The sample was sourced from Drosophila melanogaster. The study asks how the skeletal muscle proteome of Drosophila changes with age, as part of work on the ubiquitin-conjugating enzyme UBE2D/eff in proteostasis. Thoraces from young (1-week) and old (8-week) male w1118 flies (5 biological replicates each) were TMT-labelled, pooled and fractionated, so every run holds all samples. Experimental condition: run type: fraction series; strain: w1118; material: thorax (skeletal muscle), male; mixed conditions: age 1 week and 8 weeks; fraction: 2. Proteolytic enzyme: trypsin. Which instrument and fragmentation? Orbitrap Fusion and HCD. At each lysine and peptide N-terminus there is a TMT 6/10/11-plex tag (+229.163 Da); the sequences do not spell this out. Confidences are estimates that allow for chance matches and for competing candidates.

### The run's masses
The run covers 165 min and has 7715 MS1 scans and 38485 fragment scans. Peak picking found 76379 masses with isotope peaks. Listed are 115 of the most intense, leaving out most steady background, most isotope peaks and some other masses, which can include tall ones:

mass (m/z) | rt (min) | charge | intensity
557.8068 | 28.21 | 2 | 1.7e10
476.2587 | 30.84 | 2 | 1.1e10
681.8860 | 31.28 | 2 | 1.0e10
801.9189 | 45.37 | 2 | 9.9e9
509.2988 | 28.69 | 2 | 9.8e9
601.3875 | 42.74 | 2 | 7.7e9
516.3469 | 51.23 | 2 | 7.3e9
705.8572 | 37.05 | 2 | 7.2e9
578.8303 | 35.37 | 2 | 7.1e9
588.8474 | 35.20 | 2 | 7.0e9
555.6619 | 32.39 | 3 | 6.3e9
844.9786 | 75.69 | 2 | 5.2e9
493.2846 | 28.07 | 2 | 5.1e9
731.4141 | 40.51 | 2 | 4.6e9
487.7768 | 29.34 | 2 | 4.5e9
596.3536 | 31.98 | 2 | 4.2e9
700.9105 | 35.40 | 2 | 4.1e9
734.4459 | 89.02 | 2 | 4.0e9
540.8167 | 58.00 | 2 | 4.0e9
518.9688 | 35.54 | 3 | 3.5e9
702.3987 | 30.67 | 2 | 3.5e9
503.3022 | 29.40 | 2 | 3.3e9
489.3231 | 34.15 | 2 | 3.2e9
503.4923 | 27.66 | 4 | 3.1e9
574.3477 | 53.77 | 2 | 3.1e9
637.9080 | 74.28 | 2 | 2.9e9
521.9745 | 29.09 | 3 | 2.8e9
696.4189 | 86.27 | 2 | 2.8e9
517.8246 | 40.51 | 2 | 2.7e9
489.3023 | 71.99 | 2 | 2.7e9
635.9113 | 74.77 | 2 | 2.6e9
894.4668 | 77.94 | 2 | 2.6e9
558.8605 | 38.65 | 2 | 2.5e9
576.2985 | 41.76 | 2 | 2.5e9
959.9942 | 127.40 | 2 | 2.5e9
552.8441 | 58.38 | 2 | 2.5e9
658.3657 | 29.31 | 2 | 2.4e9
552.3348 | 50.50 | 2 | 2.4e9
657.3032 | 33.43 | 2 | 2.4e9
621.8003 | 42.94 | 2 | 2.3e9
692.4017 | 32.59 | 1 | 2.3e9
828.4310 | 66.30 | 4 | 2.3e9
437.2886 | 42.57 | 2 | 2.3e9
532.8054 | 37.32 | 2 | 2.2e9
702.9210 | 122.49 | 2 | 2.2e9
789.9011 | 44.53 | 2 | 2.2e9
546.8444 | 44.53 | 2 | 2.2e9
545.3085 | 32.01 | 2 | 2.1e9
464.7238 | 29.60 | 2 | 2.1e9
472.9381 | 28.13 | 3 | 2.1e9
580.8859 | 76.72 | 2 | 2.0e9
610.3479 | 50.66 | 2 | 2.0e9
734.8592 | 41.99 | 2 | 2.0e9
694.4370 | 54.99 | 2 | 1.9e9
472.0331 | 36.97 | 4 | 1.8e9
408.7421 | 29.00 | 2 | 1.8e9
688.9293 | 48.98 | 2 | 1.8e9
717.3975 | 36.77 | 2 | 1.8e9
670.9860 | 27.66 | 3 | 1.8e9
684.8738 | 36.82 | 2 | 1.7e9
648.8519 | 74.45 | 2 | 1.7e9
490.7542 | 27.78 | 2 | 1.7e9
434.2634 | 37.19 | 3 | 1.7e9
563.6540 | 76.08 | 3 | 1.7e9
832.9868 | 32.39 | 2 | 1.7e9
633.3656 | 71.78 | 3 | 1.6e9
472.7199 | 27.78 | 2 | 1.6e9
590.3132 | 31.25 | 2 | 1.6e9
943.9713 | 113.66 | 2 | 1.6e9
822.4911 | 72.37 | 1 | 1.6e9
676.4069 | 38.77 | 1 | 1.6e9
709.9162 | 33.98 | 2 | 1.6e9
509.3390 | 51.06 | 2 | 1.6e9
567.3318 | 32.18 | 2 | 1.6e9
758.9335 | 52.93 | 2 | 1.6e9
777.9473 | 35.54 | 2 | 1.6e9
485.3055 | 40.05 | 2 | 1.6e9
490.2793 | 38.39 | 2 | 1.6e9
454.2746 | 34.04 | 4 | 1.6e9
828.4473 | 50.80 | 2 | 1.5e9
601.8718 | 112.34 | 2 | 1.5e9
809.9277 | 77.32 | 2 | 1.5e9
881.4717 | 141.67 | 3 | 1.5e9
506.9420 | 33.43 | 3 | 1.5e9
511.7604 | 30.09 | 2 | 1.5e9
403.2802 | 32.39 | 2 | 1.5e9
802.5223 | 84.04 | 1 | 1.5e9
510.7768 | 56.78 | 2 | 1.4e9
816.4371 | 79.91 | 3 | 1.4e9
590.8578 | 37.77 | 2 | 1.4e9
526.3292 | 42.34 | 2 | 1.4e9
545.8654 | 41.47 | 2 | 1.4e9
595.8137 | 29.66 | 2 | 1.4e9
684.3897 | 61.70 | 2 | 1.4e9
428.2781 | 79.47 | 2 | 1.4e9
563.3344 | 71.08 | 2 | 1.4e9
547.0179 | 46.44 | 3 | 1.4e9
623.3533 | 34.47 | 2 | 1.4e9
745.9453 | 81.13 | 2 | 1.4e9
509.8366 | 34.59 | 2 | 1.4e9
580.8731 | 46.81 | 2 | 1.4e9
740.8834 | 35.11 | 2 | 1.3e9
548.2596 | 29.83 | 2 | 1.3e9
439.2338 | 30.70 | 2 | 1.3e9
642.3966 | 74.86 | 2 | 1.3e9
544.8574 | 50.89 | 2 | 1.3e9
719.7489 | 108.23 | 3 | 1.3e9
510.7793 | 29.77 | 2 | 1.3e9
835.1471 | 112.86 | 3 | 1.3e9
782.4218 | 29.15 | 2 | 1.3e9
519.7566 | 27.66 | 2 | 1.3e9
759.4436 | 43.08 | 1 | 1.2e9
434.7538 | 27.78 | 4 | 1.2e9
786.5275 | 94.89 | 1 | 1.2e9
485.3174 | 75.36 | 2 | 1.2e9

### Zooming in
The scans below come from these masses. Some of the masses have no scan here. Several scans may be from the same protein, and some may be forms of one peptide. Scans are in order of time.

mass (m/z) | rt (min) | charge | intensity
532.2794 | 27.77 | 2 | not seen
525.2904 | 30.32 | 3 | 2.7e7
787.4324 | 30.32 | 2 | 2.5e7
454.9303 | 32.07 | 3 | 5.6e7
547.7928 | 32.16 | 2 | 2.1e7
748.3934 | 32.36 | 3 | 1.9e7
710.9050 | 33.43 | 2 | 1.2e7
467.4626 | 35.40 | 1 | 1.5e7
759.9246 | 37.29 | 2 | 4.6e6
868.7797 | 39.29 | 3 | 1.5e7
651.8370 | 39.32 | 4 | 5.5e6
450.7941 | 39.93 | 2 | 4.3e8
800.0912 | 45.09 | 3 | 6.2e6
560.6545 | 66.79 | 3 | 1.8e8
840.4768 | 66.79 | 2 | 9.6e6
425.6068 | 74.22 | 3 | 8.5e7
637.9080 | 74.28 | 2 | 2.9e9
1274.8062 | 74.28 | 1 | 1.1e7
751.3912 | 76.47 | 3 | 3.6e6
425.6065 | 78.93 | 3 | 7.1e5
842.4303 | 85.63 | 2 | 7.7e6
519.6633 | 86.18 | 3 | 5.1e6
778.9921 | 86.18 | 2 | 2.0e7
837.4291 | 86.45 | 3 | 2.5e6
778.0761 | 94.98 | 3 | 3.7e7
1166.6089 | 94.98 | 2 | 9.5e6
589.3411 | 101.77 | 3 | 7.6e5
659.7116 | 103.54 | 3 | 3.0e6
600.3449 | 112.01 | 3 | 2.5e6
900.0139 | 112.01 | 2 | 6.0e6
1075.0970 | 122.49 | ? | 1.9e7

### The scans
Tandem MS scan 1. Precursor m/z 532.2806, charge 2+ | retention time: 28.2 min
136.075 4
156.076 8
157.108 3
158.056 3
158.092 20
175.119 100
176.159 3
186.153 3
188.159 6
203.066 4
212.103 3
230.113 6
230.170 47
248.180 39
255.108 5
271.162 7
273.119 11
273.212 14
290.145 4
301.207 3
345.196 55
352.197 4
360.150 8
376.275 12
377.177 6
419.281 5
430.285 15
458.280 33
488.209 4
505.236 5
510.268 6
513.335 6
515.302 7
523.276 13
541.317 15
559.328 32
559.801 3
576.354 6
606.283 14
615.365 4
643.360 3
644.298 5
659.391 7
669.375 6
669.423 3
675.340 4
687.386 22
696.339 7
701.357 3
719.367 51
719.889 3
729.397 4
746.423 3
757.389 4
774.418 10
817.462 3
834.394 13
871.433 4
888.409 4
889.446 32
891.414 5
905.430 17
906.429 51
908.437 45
Candidate peptides:
- DITQSDR, 0.99
Labelled peaks:
- y1-H2O, 157.11
- y1-NH3, 158.09
- y1, 175.12
- internal SD, 203.07
- internal TQ-H2O, 212.10
- internal TQ, 230.11
- cleaved tag, 230.17
- y2-NH3, 273.12
- y2, 290.15
- b1, 345.20
- y3-NH3, 360.15
- y3, 377.18
- a2, 430.29
- b2, 458.28
- y4-NH3, 488.21
- y4, 505.24
- prec-H2O^2, 523.28
- b3-H2O, 541.32
- b3, 559.33
- y5, 606.28
- a4, 659.39
- b4-H2O, 669.38
- b4, 687.39
- y6-H2O, 701.36
- y6, 719.37
- a5, 746.42
- b5-NH3, 757.39
- b5, 774.42
- b6-H2O, 871.43
- b6, 889.45

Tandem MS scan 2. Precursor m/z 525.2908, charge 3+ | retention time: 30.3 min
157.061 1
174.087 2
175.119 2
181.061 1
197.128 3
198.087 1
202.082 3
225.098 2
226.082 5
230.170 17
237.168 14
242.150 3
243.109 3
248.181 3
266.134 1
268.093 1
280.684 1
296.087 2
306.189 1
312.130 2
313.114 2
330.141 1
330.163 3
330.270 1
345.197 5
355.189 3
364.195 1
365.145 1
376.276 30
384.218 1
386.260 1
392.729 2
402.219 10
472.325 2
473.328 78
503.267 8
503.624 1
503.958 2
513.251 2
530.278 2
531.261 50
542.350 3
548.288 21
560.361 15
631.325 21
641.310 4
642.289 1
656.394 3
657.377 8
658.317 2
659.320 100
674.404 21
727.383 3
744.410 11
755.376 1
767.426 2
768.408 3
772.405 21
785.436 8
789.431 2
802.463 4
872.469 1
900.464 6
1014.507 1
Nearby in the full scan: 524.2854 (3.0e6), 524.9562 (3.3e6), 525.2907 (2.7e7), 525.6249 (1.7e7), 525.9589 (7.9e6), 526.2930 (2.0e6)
Candidate peptides:
- DGEQIQNSPK, 0.99
Labelled peaks:
- internal NS-CO, 174.09
- internal NS, 202.08
- cleaved tag, 230.17
- y2^2, 237.17
- internal QI, 242.15
- internal QN, 243.11
- y3^2, 280.68
- internal QNS-H2O, 312.13
- internal QNS, 330.14
- b1, 345.20
- y1, 376.28
- y5-H2O^2, 392.73
- b2, 402.22
- y2, 473.33
- a3, 503.27
- b3-H2O, 513.25
- b3, 531.26
- y3-H2O, 542.35
- y3, 560.36
- a4, 631.33
- b4-H2O, 641.31
- b4-NH3, 642.29
- y4-H2O, 656.39
- y4-NH3, 657.38
- b4, 659.32
- y4, 674.40
- a5, 744.41
- b5-NH3, 755.38
- b5, 772.41
- y5-NH3, 785.44
- y5, 802.46
- a6, 872.47
- b6, 900.46
- b7, 1014.51

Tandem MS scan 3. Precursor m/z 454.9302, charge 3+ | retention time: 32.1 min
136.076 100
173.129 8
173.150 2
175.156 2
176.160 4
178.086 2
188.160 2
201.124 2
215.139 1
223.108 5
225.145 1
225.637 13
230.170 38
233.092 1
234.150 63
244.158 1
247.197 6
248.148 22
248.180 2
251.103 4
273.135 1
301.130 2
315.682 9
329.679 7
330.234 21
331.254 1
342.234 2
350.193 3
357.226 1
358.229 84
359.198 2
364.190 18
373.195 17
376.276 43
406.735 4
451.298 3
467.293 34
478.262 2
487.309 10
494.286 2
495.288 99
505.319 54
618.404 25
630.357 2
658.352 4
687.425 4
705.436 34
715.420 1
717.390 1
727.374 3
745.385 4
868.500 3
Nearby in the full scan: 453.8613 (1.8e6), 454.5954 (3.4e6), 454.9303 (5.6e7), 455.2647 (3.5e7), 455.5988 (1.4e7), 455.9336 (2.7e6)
Candidate peptides:
- QHYSLEK, 0.99
Labelled peaks:
- Imm-Y, 136.08
- internal SL-CO, 173.13
- internal SL, 201.12
- internal YS-CO, 223.11
- cleaved tag, 230.17
- internal YS-H2O, 233.09
- y2-H2O^2, 244.16
- b2^2, 248.15
- internal YS, 251.10
- internal HY-CO, 273.14
- internal HY, 301.13
- b3^2, 329.68
- a1, 330.23
- b1, 358.23
- b4-H2O^2, 364.19
- b4^2, 373.20
- y1, 376.28
- a2, 467.29
- b2-NH3, 478.26
- y2-H2O, 487.31
- b2, 495.29
- y2, 505.32
- y3, 618.40
- a3, 630.36
- b3, 658.35
- y4-H2O, 687.43
- y4, 705.44
- a4, 717.39
- b4-H2O, 727.37
- b4, 745.39
- y5, 868.50

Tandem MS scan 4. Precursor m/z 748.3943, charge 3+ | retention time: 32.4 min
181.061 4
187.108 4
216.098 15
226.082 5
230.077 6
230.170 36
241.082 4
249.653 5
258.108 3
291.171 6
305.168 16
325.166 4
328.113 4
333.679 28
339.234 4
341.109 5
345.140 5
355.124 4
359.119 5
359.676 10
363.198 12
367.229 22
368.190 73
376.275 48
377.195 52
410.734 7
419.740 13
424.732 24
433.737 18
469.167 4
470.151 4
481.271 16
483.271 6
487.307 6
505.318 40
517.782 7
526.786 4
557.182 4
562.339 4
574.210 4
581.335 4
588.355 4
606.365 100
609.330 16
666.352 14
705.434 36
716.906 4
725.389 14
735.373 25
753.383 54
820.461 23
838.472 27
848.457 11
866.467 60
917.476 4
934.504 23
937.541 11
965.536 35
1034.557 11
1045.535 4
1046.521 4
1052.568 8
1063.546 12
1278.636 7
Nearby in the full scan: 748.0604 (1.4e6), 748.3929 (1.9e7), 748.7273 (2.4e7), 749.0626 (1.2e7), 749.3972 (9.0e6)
Candidate peptides:
- HNQGSLVSQENDVTEK, 0.99
Labelled peaks:
- internal VS, 187.11
- internal SQ, 216.10
- internal ND, 230.08
- cleaved tag, 230.17
- internal QE, 258.11
- b3^2, 305.17
- b4-NH3^2, 325.17
- b4^2, 333.68
- a1, 339.23
- internal END-H2O, 341.11
- internal SQE, 345.14
- internal END, 359.12
- b1, 367.23
- b5-H2O^2, 368.19
- y1, 376.28
- b5^2, 377.20
- y5^2, 410.73
- b6-H2O^2, 424.73
- b6^2, 433.74
- b2, 481.27
- b7^2, 483.27
- y2-H2O, 487.31
- y2, 505.32
- b8-H2O^2, 517.78
- b8^2, 526.79
- a3, 581.34
- y3-H2O, 588.36
- y3, 606.37
- b3, 609.33
- b4, 666.35
- y4, 705.43
- a5, 725.39
- b5-H2O, 735.37
- b5, 753.38
- y5, 820.46
- a6, 838.47
- b6-H2O, 848.46
- b6, 866.47
- y6-NH3, 917.48
- y6, 934.50
- a7, 937.54
- b7, 965.54
- b8-H2O, 1034.56
- y7-H2O, 1045.54
- y7-NH3, 1046.52
- b8, 1052.57
- y7, 1063.55
- y9, 1278.64

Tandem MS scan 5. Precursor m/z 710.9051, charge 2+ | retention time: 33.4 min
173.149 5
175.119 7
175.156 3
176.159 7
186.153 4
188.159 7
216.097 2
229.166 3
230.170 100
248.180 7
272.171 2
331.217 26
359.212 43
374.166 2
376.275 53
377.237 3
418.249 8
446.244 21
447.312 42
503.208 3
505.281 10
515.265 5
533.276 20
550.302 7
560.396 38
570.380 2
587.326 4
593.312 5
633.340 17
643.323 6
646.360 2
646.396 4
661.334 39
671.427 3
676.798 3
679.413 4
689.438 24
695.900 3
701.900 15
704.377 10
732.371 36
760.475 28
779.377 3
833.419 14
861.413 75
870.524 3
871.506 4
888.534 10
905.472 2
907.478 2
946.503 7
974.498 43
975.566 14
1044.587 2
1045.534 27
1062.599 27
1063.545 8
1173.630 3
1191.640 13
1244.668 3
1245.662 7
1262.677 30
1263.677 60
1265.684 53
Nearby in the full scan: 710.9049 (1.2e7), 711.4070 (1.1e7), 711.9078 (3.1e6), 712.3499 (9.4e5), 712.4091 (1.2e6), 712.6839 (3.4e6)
Candidate peptides:
- ESSQAELAK, 0.99
Labelled peaks:
- internal SQ, 216.10
- cleaved tag, 230.17
- a1, 331.22
- b1, 359.21
- internal SSQA, 374.17
- y1, 376.28
- a2, 418.25
- b2, 446.24
- y2, 447.31
- a3, 505.28
- b3-H2O, 515.27
- b3, 533.28
- y3, 560.40
- a4, 633.34
- b4-H2O, 643.32
- b4, 661.33
- y4-H2O, 671.43
- y4, 689.44
- prec-H2O^2, 701.90
- a5, 704.38
- b5, 732.37
- y5, 760.48
- a6, 833.42
- b6, 861.41
- y6-H2O, 870.52
- y6-NH3, 871.51
- y6, 888.53
- a7, 946.50
- b7, 974.50
- y7, 975.57
- y8-H2O, 1044.59
- b8, 1045.53
- y8, 1062.60

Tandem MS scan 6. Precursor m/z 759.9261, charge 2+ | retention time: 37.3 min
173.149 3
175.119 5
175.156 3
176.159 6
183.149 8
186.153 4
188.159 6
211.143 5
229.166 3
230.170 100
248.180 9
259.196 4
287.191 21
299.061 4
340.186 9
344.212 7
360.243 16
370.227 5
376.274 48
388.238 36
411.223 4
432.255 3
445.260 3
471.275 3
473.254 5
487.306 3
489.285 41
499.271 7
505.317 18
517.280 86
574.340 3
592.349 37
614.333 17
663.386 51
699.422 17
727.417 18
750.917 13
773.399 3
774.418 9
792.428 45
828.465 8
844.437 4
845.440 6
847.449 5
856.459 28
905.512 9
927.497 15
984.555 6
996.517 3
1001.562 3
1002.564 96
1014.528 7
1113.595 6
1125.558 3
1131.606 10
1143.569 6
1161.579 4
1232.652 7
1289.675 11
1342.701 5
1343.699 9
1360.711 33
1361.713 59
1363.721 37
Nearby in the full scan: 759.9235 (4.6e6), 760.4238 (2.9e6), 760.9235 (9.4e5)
Candidate peptides:
- GTEPIEASEK, 0.99
Labelled peaks:
- internal PI-CO, 183.15
- internal PI, 211.14
- cleaved tag, 230.17
- a1, 259.20
- b1, 287.19
- internal EPI, 340.19
- a2, 360.24
- b2-H2O, 370.23
- y1, 376.27
- b2, 388.24
- internal PIEA, 411.22
- y2-H2O, 487.31
- a3, 489.29
- b3-H2O, 499.27
- y2, 505.32
- b3, 517.28
- y3-H2O, 574.34
- y3, 592.35
- b4, 614.33
- y4, 663.39
- a5, 699.42
- b5, 727.42
- prec-H2O^2, 750.92
- y5-H2O, 774.42
- y5, 792.43
- a6, 828.47
- b6, 856.46
- y6, 905.51
- b7, 927.50
- y7-H2O, 984.56
- b8-H2O, 996.52
- y7, 1002.56
- b8, 1014.53
- y8-H2O, 1113.60
- b9-H2O, 1125.56
- y8, 1131.61
- b9, 1143.57
- y9, 1232.65

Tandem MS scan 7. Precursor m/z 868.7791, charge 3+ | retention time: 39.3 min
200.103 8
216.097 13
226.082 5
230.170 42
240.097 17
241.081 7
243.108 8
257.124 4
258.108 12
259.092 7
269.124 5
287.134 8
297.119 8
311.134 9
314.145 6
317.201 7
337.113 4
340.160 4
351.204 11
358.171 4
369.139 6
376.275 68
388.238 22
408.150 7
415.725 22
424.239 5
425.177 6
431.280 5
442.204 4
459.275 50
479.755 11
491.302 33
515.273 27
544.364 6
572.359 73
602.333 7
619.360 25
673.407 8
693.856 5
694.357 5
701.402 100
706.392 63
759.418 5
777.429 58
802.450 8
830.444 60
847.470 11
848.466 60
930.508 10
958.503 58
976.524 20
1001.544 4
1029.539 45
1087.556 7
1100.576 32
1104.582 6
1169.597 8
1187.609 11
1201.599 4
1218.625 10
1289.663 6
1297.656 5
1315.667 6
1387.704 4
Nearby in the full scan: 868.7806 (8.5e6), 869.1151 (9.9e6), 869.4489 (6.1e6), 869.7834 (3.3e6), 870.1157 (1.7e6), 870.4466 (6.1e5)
Candidate peptides:
- SAALEEQAASQANQQAASQDK, 0.99
Labelled peaks:
- internal QA, 200.10
- internal SQ, 216.10
- cleaved tag, 230.17
- internal EQ-H2O, 240.10
- internal EE-H2O, 241.08
- internal NQ, 243.11
- internal QQ, 257.12
- internal EQ, 258.11
- internal EE, 259.09
- internal ASQ-H2O, 269.12
- internal ASQ, 287.13
- internal QAN, 314.15
- b1, 317.20
- internal QAAS, 358.17
- y1, 376.28
- b2, 388.24
- a3, 431.28
- internal QANQ, 442.20
- b3, 459.28
- y2, 491.30
- a4, 544.36
- b4, 572.36
- y3-NH3, 602.33
- y3, 619.36
- a5, 673.41
- b5, 701.40
- y4, 706.39
- y5-H2O, 759.42
- y5, 777.43
- a6, 802.45
- b6, 830.44
- y6, 848.47
- a7, 930.51
- b7, 958.50
- y7, 976.52
- a8, 1001.54
- b8, 1029.54
- y8-NH3, 1087.56
- b9, 1100.58
- y8, 1104.58
- b10-H2O, 1169.60
- b10, 1187.61
- y9-NH3, 1201.60
- y9, 1218.63
- y10, 1289.66
- b11-H2O, 1297.66
- b11, 1315.67

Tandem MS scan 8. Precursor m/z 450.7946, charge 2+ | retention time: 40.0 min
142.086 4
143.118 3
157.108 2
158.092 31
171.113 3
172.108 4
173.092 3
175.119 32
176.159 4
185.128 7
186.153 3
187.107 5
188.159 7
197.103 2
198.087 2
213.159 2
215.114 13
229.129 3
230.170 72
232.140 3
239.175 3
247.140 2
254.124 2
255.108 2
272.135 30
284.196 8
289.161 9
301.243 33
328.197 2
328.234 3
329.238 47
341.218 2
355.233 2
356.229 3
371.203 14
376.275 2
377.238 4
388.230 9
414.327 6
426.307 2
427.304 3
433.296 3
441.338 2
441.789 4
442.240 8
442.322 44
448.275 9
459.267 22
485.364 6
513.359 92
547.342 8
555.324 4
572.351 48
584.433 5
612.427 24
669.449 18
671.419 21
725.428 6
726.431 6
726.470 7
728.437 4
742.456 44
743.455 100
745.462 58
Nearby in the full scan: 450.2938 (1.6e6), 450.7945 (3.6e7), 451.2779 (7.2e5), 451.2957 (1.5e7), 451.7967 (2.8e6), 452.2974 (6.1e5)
Candidate peptides:
- VILGGGR, 0.45
- VLIGGGR, 0.45
These differ only by I and L, which have the same mass.
Labelled peaks (top candidate):
- internal LG-CO, 143.12
- y1-H2O, 157.11
- y1-NH3, 158.09
- internal LG, 171.11
- y1, 175.12
- y2-NH3, 215.11
- cleaved tag, 230.17
- y2, 232.14
- y3-NH3, 272.14
- internal ILG, 284.20
- y3, 289.16
- a1, 301.24
- b1, 329.24
- internal ILGG, 341.22
- a2, 414.33
- prec-H2O^2, 441.79
- y5-NH3, 442.24
- b2, 442.32
- y5, 459.27
- y6-NH3, 555.32
- y6, 572.35
- a4, 584.43
- b4, 612.43
- b5, 669.45
- b6, 726.47

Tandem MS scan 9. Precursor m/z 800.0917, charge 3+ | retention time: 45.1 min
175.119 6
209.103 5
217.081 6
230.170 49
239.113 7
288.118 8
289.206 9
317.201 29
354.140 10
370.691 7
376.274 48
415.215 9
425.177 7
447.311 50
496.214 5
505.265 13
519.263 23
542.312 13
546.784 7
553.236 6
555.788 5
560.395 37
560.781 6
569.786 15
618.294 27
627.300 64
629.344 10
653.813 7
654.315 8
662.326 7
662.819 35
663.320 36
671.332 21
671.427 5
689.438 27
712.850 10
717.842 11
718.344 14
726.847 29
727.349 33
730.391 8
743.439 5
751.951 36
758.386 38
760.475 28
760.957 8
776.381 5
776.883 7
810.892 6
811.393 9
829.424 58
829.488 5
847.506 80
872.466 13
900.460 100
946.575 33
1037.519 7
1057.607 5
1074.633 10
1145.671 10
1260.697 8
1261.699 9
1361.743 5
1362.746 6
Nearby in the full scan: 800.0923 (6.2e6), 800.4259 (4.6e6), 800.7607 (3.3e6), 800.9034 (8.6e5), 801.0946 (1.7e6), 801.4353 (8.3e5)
Candidate peptides:
- SPQSEAAHTDAQVSAELAK, 0.99
Labelled peaks:
- internal AH, 209.10
- internal SE, 217.08
- cleaved tag, 230.17
- internal HT, 239.11
- internal SEA, 288.12
- a1, 289.21
- b1, 317.20
- internal HTD, 354.14
- y1, 376.27
- internal AHTD, 425.18
- y2, 447.31
- b8^2, 519.26
- b3, 542.31
- y3, 560.40
- b9-H2O^2, 560.78
- b9^2, 569.79
- b10-H2O^2, 618.29
- b10^2, 627.30
- b4, 629.34
- b11-H2O^2, 653.81
- b11-H2O^2 13C, 654.32
- b11^2, 662.82
- b11^2 13C, 663.32
- y4-H2O, 671.43
- y4, 689.44
- b12-H2O^2, 717.84
- b12-H2O^2 13C, 718.34
- b12^2, 726.85
- b12^2 13C, 727.35
- a5, 730.39
- b5, 758.39
- y5, 760.48
- b13^2, 776.38
- b13^2 13C, 776.88
- b14-H2O^2, 810.89
- b14-H2O^2 13C, 811.39
- b6, 829.42
- y6-H2O, 829.49
- y6, 847.51
- a7, 872.47
- b7, 900.46
- y7, 946.58
- b8, 1037.52
- y8-NH3, 1057.61
- y8, 1074.63
- y9, 1145.67
- y10, 1260.70
- y10 13C, 1261.70
- y11, 1361.74
- y11 13C, 1362.75

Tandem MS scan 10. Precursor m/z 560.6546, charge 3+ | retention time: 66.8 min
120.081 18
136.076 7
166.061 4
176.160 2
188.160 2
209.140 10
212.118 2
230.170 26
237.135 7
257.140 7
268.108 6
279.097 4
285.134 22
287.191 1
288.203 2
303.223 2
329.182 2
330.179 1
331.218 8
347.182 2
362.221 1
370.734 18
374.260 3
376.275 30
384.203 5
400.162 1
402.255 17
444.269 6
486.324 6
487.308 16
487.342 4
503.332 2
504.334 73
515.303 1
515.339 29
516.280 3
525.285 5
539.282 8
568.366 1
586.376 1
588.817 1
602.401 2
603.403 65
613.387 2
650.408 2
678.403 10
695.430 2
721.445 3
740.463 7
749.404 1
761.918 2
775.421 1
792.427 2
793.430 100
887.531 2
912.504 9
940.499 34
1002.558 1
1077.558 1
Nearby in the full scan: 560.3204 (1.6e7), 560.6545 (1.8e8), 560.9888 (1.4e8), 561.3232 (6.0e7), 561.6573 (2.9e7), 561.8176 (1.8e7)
Candidate peptides:
- TALYDFHVQK, 0.99
Labelled peaks:
- Imm-F, 120.08
- Imm-Y, 136.08
- internal HV-CO, 209.14
- cleaved tag, 230.17
- internal HV, 237.14
- internal FH-CO, 257.14
- internal YD, 279.10
- internal FH, 285.13
- a1, 303.22
- b1, 331.22
- y4-NH3^2, 362.22
- y4^2, 370.73
- a2, 374.26
- y1, 376.28
- internal FHV, 384.20
- internal DFH, 400.16
- b2, 402.26
- y5^2, 444.27
- y2-H2O, 486.32
- y2-NH3, 487.31
- a3, 487.34
- y2, 504.33
- b3, 515.34
- b7^2, 539.28
- y3-NH3, 586.38
- b8^2, 588.82
- y3, 603.40
- a4, 650.41
- b4, 678.40
- y4, 740.46
- b5-H2O, 775.42
- b5, 793.43
- y5, 887.53
- a6, 912.50
- b6, 940.50
- y6, 1002.56
- b7, 1077.56

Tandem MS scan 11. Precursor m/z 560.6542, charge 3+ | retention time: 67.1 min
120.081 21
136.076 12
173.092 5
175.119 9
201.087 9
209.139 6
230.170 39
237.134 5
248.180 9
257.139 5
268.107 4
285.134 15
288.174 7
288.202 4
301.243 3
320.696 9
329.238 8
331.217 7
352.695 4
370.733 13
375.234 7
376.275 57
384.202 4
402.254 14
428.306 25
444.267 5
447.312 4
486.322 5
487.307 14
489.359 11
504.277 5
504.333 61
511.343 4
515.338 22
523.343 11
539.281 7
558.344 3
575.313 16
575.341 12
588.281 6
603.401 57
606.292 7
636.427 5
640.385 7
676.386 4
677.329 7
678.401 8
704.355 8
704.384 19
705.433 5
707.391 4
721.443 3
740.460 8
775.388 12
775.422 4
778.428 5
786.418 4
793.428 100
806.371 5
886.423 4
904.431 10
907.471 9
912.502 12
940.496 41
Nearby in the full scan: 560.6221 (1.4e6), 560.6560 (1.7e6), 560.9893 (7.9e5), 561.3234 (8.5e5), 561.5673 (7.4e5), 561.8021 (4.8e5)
The same precursor as scan 10 and at about the same time. Recurring here: that scan's b6, b7^2, y1, y2, y3, y4, y4^2 and y5^2.
Candidate peptides:
- TALYDFHVQK, 0.99
Labelled peaks:
- Imm-F, 120.08
- Imm-Y, 136.08
- internal HV-CO, 209.14
- cleaved tag, 230.17
- internal HV, 237.13
- internal FH-CO, 257.14
- internal FH, 285.13
- b1, 331.22
- y4^2, 370.73
- y1, 376.28
- internal FHV, 384.20
- b2, 402.25
- y5^2, 444.27
- y2-H2O, 486.32
- y2-NH3, 487.31
- y2, 504.33
- b3, 515.34
- b7^2, 539.28
- y3, 603.40
- b4, 678.40
- y4, 740.46
- b5-H2O, 775.42
- b5, 793.43
- a6, 912.50
- b6, 940.50

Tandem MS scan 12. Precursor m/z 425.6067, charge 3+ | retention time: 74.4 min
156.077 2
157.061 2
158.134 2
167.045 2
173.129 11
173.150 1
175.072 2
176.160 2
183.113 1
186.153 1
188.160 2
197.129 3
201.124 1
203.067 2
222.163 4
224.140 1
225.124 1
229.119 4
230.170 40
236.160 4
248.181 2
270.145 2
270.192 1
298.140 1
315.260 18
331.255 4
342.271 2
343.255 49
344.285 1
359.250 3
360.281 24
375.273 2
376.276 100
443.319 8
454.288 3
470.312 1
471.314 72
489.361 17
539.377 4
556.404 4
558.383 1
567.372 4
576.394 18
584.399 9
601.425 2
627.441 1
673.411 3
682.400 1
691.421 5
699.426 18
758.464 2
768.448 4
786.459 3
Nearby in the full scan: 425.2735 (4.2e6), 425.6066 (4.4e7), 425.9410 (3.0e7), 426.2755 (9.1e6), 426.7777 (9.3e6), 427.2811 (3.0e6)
Candidate peptides:
- IQLDSLK, 0.99
Labelled peaks:
- internal SL-CO, 173.13
- internal DS-CO, 175.07
- internal SL-H2O, 183.11
- internal SL, 201.12
- internal DS, 203.07
- internal LD, 229.12
- cleaved tag, 230.17
- a1, 315.26
- b1, 343.26
- y1-NH3, 359.25
- y1, 376.28
- a2, 443.32
- b2-NH3, 454.29
- b2, 471.31
- y2, 489.36
- a3, 556.40
- y3-H2O, 558.38
- b3-NH3, 567.37
- y3, 576.39
- b3, 584.40
- y4-H2O, 673.41
- b4-NH3, 682.40
- y4, 691.42
- b4, 699.43
- a5, 758.46
- b5-H2O, 768.45
- b5, 786.46

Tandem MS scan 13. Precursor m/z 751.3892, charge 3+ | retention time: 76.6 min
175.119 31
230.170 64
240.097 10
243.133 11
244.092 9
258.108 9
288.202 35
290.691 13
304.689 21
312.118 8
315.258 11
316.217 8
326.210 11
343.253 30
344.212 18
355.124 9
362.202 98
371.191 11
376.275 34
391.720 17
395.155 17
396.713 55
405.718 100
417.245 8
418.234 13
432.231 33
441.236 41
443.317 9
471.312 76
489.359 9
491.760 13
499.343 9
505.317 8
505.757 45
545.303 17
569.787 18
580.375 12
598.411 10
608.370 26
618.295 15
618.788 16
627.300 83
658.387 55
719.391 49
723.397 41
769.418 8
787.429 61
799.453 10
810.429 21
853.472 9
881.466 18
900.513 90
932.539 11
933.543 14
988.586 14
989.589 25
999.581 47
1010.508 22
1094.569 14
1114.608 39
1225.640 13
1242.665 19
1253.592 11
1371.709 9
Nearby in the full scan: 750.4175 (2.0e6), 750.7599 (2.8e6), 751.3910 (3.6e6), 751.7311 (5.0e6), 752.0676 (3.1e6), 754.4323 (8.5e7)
Candidate peptides:
- LQHDSAEQDVLELQELR, 0.90
Labelled peaks:
- y1, 175.12
- cleaved tag, 230.17
- internal EQ-H2O, 240.10
- internal LE, 243.13
- internal QD, 244.09
- internal EQ, 258.11
- y2, 288.20
- b3^2, 304.69
- a1, 315.26
- b1, 343.25
- b4^2, 362.20
- internal ELQ, 371.19
- b5-H2O^2, 396.71
- b5^2, 405.72
- y3, 417.25
- b6-H2O^2, 432.23
- b6^2, 441.24
- a2, 443.32
- b2, 471.31
- b7^2, 505.76
- y4, 545.30
- b8^2, 569.79
- a3, 580.38
- b3, 608.37
- b9-H2O^2, 618.30
- b9-NH3^2, 618.79
- b9^2, 627.30
- y5, 658.39
- b4, 723.40
- y6-H2O, 769.42
- y6, 787.43
- b5, 810.43
- a6, 853.47
- b6, 881.47
- y7, 900.51
- y8, 999.58
- b7, 1010.51
- y9, 1114.61
- y10-NH3, 1225.64
- y10, 1242.67
- b9, 1253.59
- y11, 1371.71

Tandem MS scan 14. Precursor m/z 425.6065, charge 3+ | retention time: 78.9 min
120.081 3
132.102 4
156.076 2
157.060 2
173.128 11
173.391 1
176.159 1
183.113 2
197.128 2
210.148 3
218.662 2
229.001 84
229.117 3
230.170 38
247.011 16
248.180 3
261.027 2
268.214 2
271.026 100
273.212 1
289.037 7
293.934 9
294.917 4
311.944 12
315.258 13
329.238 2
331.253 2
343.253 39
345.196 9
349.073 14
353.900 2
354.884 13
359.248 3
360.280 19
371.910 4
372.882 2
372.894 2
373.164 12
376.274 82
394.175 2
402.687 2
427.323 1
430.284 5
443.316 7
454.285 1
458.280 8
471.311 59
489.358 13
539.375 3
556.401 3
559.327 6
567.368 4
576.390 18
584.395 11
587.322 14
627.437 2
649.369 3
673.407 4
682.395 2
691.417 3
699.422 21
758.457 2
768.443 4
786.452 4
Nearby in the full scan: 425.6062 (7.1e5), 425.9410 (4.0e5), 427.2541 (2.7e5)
Same precursor as scan 12, but 5 min later. The peaks in common include that scan's b2, b3, b4, b5, y1, y2, y3 and y4.
Candidate peptides:
- IQLDSLK, 0.99
Labelled peaks:
- internal LD, 229.12
- cleaved tag, 230.17
- a1, 315.26
- b1, 343.25
- y1-NH3, 359.25
- y1, 376.27
- a2, 443.32
- b2-NH3, 454.29
- b2, 471.31
- y2, 489.36
- a3, 556.40
- b3-NH3, 567.37
- y3, 576.39
- b3, 584.40
- y4-H2O, 673.41
- b4-NH3, 682.40
- y4, 691.42
- b4, 699.42
- a5, 758.46
- b5-H2O, 768.44
- b5, 786.45

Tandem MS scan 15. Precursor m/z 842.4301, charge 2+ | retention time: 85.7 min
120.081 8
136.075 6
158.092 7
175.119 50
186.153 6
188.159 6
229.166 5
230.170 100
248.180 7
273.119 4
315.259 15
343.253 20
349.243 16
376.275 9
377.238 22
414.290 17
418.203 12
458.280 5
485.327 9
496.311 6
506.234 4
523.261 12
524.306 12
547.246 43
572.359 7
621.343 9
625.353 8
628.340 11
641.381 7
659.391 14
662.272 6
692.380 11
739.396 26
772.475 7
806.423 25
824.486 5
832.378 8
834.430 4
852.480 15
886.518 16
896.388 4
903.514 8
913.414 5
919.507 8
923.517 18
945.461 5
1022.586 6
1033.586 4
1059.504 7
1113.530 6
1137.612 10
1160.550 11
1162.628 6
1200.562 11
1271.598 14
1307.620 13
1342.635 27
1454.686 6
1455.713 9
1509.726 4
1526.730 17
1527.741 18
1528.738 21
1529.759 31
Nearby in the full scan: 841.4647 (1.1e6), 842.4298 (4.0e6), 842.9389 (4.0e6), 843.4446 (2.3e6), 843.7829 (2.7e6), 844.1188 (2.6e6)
Candidate peptides:
- FFTNLAVDEQDR, 0.99
Labelled peaks:
- Imm-F, 120.08
- y1-NH3, 158.09
- y1, 175.12
- cleaved tag, 230.17
- y2-NH3, 273.12
- a1, 349.24
- b1, 377.24
- y3, 418.20
- a2, 496.31
- b2, 524.31
- y4, 547.25
- b3, 625.35
- y5, 662.27
- b4, 739.40
- a5, 824.49
- y7, 832.38
- b5, 852.48
- b6, 923.52
- y8, 945.46
- b7, 1022.59
- y9, 1059.50
- b8, 1137.61
- y10, 1160.55
- y11, 1307.62
- b11, 1509.73
Likely interfering peptide: LAASSINFENFSR, charge 2, m/z 842.94; its peaks: b2 414.29, b3 485.33, y4 523.26, b4 572.36, b5 659.39, b6 772.48, b7 886.52, y7 913.41, b8 1033.59, y9 1113.53, b9 1162.63, y10 1200.56, y11 1271.60, y12 1342.64

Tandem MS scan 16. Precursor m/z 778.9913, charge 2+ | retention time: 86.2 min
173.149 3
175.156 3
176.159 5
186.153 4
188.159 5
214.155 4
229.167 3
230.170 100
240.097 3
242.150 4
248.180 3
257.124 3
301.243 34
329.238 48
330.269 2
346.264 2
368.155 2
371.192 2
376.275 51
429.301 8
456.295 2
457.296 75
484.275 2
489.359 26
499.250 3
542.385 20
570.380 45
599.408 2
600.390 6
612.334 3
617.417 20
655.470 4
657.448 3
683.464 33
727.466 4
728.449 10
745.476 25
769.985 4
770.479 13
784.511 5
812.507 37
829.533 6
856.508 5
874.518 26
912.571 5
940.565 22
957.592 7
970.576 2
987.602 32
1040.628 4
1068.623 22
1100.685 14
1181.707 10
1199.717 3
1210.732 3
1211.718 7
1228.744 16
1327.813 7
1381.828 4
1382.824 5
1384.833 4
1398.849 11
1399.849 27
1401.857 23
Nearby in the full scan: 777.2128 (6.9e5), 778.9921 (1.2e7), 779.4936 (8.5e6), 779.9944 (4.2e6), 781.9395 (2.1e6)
Candidate peptides:
- VQILEQQLK, 0.99
Labelled peaks:
- internal QI-CO, 214.16
- cleaved tag, 230.17
- internal QI, 242.15
- internal QQ, 257.12
- a1, 301.24
- b1, 329.24
- internal LEQ, 371.19
- y1, 376.28
- a2, 429.30
- b2, 457.30
- internal QILE, 484.28
- y2, 489.36
- internal LEQQ, 499.25
- a3, 542.39
- b3, 570.38
- y3-H2O, 599.41
- y3-NH3, 600.39
- y3, 617.42
- a4, 655.47
- b4, 683.46
- y4-H2O, 727.47
- y4-NH3, 728.45
- y4, 745.48
- prec-H2O^2, 769.99
- prec-NH3^2, 770.48
- a5, 784.51
- b5, 812.51
- y5-H2O, 856.51
- y5, 874.52
- a6, 912.57
- b6, 940.57
- y6-NH3, 970.58
- y6, 987.60
- a7, 1040.63
- b7, 1068.62
- y7, 1100.69
- b8, 1181.71
- y8-H2O, 1210.73
- y8-NH3, 1211.72
- y8, 1228.74

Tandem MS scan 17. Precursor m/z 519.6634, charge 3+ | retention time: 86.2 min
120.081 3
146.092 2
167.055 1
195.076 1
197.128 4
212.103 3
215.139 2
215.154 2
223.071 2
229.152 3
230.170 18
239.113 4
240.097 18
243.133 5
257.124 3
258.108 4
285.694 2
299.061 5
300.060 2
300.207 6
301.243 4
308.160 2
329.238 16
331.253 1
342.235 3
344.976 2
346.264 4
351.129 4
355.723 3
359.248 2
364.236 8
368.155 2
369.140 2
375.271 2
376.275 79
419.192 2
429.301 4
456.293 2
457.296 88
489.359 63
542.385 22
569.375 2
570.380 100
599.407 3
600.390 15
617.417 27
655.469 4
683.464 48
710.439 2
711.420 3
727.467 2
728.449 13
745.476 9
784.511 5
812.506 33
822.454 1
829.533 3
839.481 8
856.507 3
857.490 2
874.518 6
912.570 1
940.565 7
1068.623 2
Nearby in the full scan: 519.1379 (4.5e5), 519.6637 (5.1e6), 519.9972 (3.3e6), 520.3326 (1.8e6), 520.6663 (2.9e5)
Same neutral mass as scan 16, in a different charge state and at about the same time. Recurring here: that scan's b5, b6, b7, y1, y2, y3, y4 and y5.
Candidate peptides:
- VQILEQQLK, 0.99
Labelled peaks:
- internal LE-CO, 215.14
- cleaved tag, 230.17
- internal EQ-H2O, 240.10
- internal LE, 243.13
- internal QQ, 257.12
- internal EQ, 258.11
- a1, 301.24
- b1, 329.24
- y1-NH3, 359.25
- y1, 376.28
- a2, 429.30
- b2, 457.30
- y2, 489.36
- a3, 542.39
- b3, 570.38
- y3-H2O, 599.41
- y3-NH3, 600.39
- y3, 617.42
- a4, 655.47
- b4, 683.46
- y4-H2O, 727.47
- y4-NH3, 728.45
- y4, 745.48
- a5, 784.51
- b5, 812.51
- y5-H2O, 856.51
- y5-NH3, 857.49
- y5, 874.52
- a6, 912.57
- b6, 940.57
- b7, 1068.62

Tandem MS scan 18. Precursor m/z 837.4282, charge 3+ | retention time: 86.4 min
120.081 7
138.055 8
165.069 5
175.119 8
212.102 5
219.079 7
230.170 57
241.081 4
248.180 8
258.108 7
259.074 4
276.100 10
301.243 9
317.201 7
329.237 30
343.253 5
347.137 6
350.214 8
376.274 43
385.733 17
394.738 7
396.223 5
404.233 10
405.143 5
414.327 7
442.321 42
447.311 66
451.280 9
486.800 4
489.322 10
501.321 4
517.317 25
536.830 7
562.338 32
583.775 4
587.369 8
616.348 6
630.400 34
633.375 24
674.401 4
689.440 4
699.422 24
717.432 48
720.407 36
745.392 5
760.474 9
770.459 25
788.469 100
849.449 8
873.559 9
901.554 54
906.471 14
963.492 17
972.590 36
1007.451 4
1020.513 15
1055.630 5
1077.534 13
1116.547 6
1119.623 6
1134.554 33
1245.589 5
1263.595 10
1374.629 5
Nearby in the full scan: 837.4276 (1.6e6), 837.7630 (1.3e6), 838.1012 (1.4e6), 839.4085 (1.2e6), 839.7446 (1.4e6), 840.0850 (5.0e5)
Candidate peptides:
- SSILSAIAM[Oxidation]QEGGGGGESADAK, 0.99
Labelled peaks:
- internal AM[Oxidation], 219.08
- cleaved tag, 230.17
- internal QE, 258.11
- internal M[Oxidation]Q, 276.10
- b1, 317.20
- internal AM[Oxidation]Q, 347.14
- y1, 376.27
- b2, 404.23
- internal M[Oxidation]QE, 405.14
- y2, 447.31
- a3, 489.32
- b3, 517.32
- y3, 562.34
- y4-NH3, 616.35
- b4, 630.40
- y4, 633.38
- a5, 689.44
- b5-H2O, 699.42
- b5, 717.43
- y5, 720.41
- a6, 760.47
- b6-H2O, 770.46
- b6, 788.47
- y6, 849.45
- a7, 873.56
- b7, 901.55
- y7, 906.47
- y8, 963.49
- b8, 972.59
- y9, 1020.51
- b9-CH4SO, 1055.63
- y10, 1077.53
- y11-H2O, 1116.55
- b9, 1119.62
- y11, 1134.55
- y12-H2O, 1245.59
- y12, 1263.60
- y13-NH3, 1374.63

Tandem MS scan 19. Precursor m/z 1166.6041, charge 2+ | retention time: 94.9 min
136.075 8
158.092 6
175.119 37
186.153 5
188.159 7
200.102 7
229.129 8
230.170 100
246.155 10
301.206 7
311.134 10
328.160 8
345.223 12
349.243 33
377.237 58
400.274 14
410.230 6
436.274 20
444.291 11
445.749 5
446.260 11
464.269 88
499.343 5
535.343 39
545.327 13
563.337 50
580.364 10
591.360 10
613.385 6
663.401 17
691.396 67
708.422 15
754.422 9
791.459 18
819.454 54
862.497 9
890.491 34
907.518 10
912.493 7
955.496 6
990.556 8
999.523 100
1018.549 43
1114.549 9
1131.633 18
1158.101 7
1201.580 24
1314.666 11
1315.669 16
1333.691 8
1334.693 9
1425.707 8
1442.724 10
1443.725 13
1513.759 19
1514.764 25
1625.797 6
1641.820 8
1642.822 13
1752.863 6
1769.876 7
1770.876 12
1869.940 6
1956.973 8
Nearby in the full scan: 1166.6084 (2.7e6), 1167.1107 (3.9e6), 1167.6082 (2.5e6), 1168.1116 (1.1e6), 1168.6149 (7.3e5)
Candidate peptides:
- FSVQQAQISDSGTYFVVAR, 0.99
Labelled peaks:
- Imm-Y, 136.08
- y1-NH3, 158.09
- y1, 175.12
- internal QA, 200.10
- y2-NH3, 229.13
- cleaved tag, 230.17
- y2, 246.16
- internal QQA, 328.16
- y3, 345.22
- a1, 349.24
- b1, 377.24
- a2, 436.27
- y4, 444.29
- b2-H2O, 446.26
- b2, 464.27
- a3, 535.34
- b3-H2O, 545.33
- b3, 563.34
- y5, 591.36
- a4, 663.40
- b4, 691.40
- y6, 754.42
- a5, 791.46
- b5, 819.45
- a6, 862.50
- b6, 890.49
- y8, 912.49
- a7, 990.56
- y9, 999.52
- b7, 1018.55
- y10, 1114.55
- b8, 1131.63
- prec-NH3^2, 1158.10
- y11, 1201.58
- y12, 1314.67
- b10-H2O, 1315.67
- b10, 1333.69
- b10 13C, 1334.69
- y13-NH3, 1425.71
- y13, 1442.72
- y13 13C, 1443.73
- y14, 1513.76
- y14 13C, 1514.76
- y15, 1641.82
- y15 13C, 1642.82
- y16-NH3, 1752.86
- y16, 1769.88
- y16 13C, 1770.88

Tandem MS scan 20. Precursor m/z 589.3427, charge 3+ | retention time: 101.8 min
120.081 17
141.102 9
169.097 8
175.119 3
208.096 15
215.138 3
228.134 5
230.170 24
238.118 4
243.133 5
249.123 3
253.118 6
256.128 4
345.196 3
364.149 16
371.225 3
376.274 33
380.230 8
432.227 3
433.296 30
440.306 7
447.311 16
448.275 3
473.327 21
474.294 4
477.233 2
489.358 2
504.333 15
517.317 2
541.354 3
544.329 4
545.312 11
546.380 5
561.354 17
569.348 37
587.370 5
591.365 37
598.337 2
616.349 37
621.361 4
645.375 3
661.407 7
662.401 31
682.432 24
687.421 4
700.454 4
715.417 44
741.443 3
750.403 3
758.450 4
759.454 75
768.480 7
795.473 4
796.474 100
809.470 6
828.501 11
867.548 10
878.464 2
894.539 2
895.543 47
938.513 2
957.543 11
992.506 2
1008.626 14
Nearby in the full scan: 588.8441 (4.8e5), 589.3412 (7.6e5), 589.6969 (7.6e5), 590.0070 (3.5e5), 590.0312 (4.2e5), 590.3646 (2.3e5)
Candidate peptides:
- DSLAVLEFTNAK, 0.99
Labelled peaks:
- Imm-F, 120.08
- cleaved tag, 230.17
- b1, 345.20
- internal SLAV, 371.23
- y1, 376.27
- b2, 432.23
- y2, 447.31
- a3, 517.32
- y3-NH3, 544.33
- b3, 545.31
- y3, 561.35
- b4-H2O, 598.34
- b4, 616.35
- y4-NH3, 645.38
- y4, 662.40
- a5, 687.42
- b5, 715.42
- y5, 809.47
- b6, 828.50
- y6, 938.51
- b7, 957.54

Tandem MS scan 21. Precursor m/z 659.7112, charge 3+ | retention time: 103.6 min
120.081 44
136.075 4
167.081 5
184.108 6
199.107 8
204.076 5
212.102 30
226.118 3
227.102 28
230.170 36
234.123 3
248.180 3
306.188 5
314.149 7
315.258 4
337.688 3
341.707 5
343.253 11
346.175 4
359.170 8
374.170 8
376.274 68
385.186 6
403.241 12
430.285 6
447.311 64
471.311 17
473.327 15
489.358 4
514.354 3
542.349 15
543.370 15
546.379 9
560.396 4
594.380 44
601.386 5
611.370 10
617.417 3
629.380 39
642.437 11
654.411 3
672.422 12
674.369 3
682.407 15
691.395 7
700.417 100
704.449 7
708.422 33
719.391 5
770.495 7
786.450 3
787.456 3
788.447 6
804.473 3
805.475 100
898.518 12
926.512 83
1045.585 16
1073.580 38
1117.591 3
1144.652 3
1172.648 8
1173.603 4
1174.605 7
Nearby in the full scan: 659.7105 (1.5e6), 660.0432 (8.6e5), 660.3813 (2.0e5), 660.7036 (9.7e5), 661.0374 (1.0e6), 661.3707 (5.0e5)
Candidate peptides:
- LQASAPEFVPNFAK, 0.99
Labelled peaks:
- Imm-F, 120.08
- internal PN-CO, 184.11
- internal PE-CO, 199.11
- internal PN, 212.10
- internal PE, 227.10
- cleaved tag, 230.17
- a1, 315.26
- b1, 343.25
- internal PNF, 359.17
- internal PEF, 374.17
- y1, 376.27
- y5^2, 403.24
- y2-NH3, 430.29
- y2, 447.31
- b2, 471.31
- a3, 514.35
- b3, 542.35
- y3, 594.38
- a4, 601.39
- b4-H2O, 611.37
- b4, 629.38
- a5, 672.42
- b5-H2O, 682.41
- y4-NH3, 691.40
- b5, 700.42
- y4, 708.42
- y5-NH3, 788.45
- y5, 805.48
- a7, 898.52
- b7, 926.51
- a8, 1045.59
- b8, 1073.58
- a9, 1144.65
- b9, 1172.65

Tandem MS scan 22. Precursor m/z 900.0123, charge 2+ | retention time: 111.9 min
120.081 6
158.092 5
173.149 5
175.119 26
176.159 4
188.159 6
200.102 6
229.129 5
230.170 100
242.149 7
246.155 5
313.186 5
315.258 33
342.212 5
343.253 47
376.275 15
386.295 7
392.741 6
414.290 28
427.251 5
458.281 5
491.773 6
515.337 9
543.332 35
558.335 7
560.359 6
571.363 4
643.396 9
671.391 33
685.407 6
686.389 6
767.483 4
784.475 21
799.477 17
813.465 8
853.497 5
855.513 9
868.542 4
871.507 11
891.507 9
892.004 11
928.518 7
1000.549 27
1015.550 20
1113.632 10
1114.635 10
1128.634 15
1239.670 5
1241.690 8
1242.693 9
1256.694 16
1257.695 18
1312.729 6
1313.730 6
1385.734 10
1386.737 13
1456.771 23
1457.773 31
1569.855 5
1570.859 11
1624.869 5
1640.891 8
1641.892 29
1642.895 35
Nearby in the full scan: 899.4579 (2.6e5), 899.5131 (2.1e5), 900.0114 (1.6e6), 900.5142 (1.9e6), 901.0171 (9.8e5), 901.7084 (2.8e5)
Candidate peptides:
- LAEQLSELQAQLAR, 0.99
Labelled peaks:
- y1-NH3, 158.09
- y1, 175.12
- internal QA, 200.10
- y2-NH3, 229.13
- cleaved tag, 230.17
- internal QL, 242.15
- y2, 246.16
- internal LQA, 313.19
- a1, 315.26
- y3-NH3, 342.21
- b1, 343.25
- a2, 386.30
- b2, 414.29
- a3, 515.34
- b3, 543.33
- y5, 558.34
- a4, 643.40
- b4, 671.39
- y6, 686.39
- b5, 784.48
- y7, 799.48
- b6-H2O, 853.50
- b6, 871.51
- prec-NH3^2, 891.51
- prec-NH3^2 13C, 892.00
- y8, 928.52
- b7, 1000.55
- y9, 1015.55
- b8, 1113.63
- b8 13C, 1114.64
- y10, 1128.63
- y11-NH3, 1239.67
- b9, 1241.69
- b9 13C, 1242.69
- y11, 1256.69
- y11 13C, 1257.70
- b10, 1312.73
- b10 13C, 1313.73
- y12, 1385.73
- y12 13C, 1386.74
- y13, 1456.77
- y13 13C, 1457.77

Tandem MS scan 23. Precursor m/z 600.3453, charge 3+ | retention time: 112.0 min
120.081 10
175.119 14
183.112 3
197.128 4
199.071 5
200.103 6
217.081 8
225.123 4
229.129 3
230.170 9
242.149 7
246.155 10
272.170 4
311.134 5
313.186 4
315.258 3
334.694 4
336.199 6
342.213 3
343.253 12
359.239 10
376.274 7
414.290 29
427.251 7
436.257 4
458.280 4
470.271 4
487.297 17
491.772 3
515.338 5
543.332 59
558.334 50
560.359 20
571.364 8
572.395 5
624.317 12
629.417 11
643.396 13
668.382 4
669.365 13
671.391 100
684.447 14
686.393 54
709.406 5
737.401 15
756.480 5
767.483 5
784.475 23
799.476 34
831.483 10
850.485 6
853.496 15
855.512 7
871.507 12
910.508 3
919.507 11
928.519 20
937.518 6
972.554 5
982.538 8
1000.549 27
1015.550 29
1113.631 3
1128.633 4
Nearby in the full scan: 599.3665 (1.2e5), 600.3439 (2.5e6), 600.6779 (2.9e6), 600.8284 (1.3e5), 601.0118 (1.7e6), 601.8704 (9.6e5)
The same neutral mass as scan 22, at another charge and at about the same time. Recurring here: scan 22's y1, y2, y5, y6, y7, y8, y9 and y10.
Candidate peptides:
- LAEQLSELQAQLAR, 0.99
Labelled peaks:
- y1, 175.12
- internal SE-H2O, 199.07
- internal QA, 200.10
- internal SE, 217.08
- y2-NH3, 229.13
- cleaved tag, 230.17
- internal QL, 242.15
- y2, 246.16
- internal LQA, 313.19
- a1, 315.26
- y3-NH3, 342.21
- b1, 343.25
- y3, 359.24
- b2, 414.29
- y4-NH3, 470.27
- y4, 487.30
- a3, 515.34
- b3, 543.33
- y5, 558.33
- a4, 643.40
- y6-NH3, 669.37
- b4, 671.39
- y6, 686.39
- a5, 756.48
- b5, 784.48
- y7, 799.48
- b6-H2O, 853.50
- b6, 871.51
- y8-H2O, 910.51
- y8, 928.52
- a7, 972.55
- b7-H2O, 982.54
- b7, 1000.55
- y9, 1015.55
- b8, 1113.63
- y10, 1128.63

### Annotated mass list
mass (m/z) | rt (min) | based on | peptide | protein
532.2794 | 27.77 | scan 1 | DITQSDR | Strn-Mlck
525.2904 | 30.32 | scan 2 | DGEQIQNSPK | Strn-Mlck
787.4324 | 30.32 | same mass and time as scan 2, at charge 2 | DGEQIQNSPK | Strn-Mlck
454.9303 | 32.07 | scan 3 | QHYSLEK | Strn-Mlck
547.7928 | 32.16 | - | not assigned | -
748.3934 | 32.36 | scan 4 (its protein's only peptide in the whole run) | HNQGSLVSQENDVTEK | Sec20 (rests on one peptide)
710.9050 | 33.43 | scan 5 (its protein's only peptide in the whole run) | ESSQAELAK | Nup153 (rests on one peptide)
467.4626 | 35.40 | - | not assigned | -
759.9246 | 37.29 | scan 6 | GTEPIEASEK | Strn-Mlck
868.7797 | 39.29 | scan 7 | SAALEEQAASQANQQAASQDK | lva
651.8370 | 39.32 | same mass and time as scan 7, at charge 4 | SAALEEQAASQANQQAASQDK | lva
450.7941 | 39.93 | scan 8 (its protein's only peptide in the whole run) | VILGGGR (I or L uncertain) | Alp6 (rests on one peptide)
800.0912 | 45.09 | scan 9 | SPQSEAAHTDAQVSAELAK | lva
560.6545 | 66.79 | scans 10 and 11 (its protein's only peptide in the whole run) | TALYDFHVQK | Gcst (rests on one peptide)
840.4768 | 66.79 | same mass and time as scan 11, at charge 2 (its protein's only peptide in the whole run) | TALYDFHVQK | Gcst (rests on one peptide)
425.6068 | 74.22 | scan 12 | IQLDSLK | Strn-Mlck
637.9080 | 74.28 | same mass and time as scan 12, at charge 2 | IQLDSLK | Strn-Mlck
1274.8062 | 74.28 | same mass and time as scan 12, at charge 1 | IQLDSLK | Strn-Mlck
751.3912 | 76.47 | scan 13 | LQHDSAEQDVLELQELR | lva
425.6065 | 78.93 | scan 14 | IQLDSLK | Strn-Mlck
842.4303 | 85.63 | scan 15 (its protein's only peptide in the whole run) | FFTNLAVDEQDR | RH02355p (Q6NNE1) (rests on one peptide)
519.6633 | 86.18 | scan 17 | VQILEQQLK | lva
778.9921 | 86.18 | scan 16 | VQILEQQLK | lva
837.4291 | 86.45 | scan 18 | SSILSAIAM[Oxidation]QEGGGGGESADAK | Strn-Mlck
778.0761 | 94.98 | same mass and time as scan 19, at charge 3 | FSVQQAQISDSGTYFVVAR | Strn-Mlck
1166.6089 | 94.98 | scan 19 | FSVQQAQISDSGTYFVVAR | Strn-Mlck
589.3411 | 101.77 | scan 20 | DSLAVLEFTNAK | Strn-Mlck
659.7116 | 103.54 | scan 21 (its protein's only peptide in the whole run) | LQASAPEFVPNFAK | stc (rests on one peptide)
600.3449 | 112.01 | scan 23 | LAEQLSELQAQLAR | lva
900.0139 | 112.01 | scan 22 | LAEQLSELQAQLAR | lva
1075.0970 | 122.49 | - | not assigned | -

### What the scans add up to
- Scans 1, 2, 3, 6, 12, 14, 18, 19 and 20: 8 peptides of Stretchin-Mlck, isoform R (Strn-Mlck, A1ZA73). These scans cover residues 662-668, 914-935, 1020-1031, 1281-1290, 1644-1653, 1702-1708, 1860-1866 and 1878-1896 of its 1918 residues.
- Scans 7, 9, 13, 16, 17, 22 and 23: 5 peptides of Protein lava lamp (lva, Q8MSS1). These scans cover residues 354-372, 1423-1452, 1633-1649 and 1708-1721 of its 2779 residues.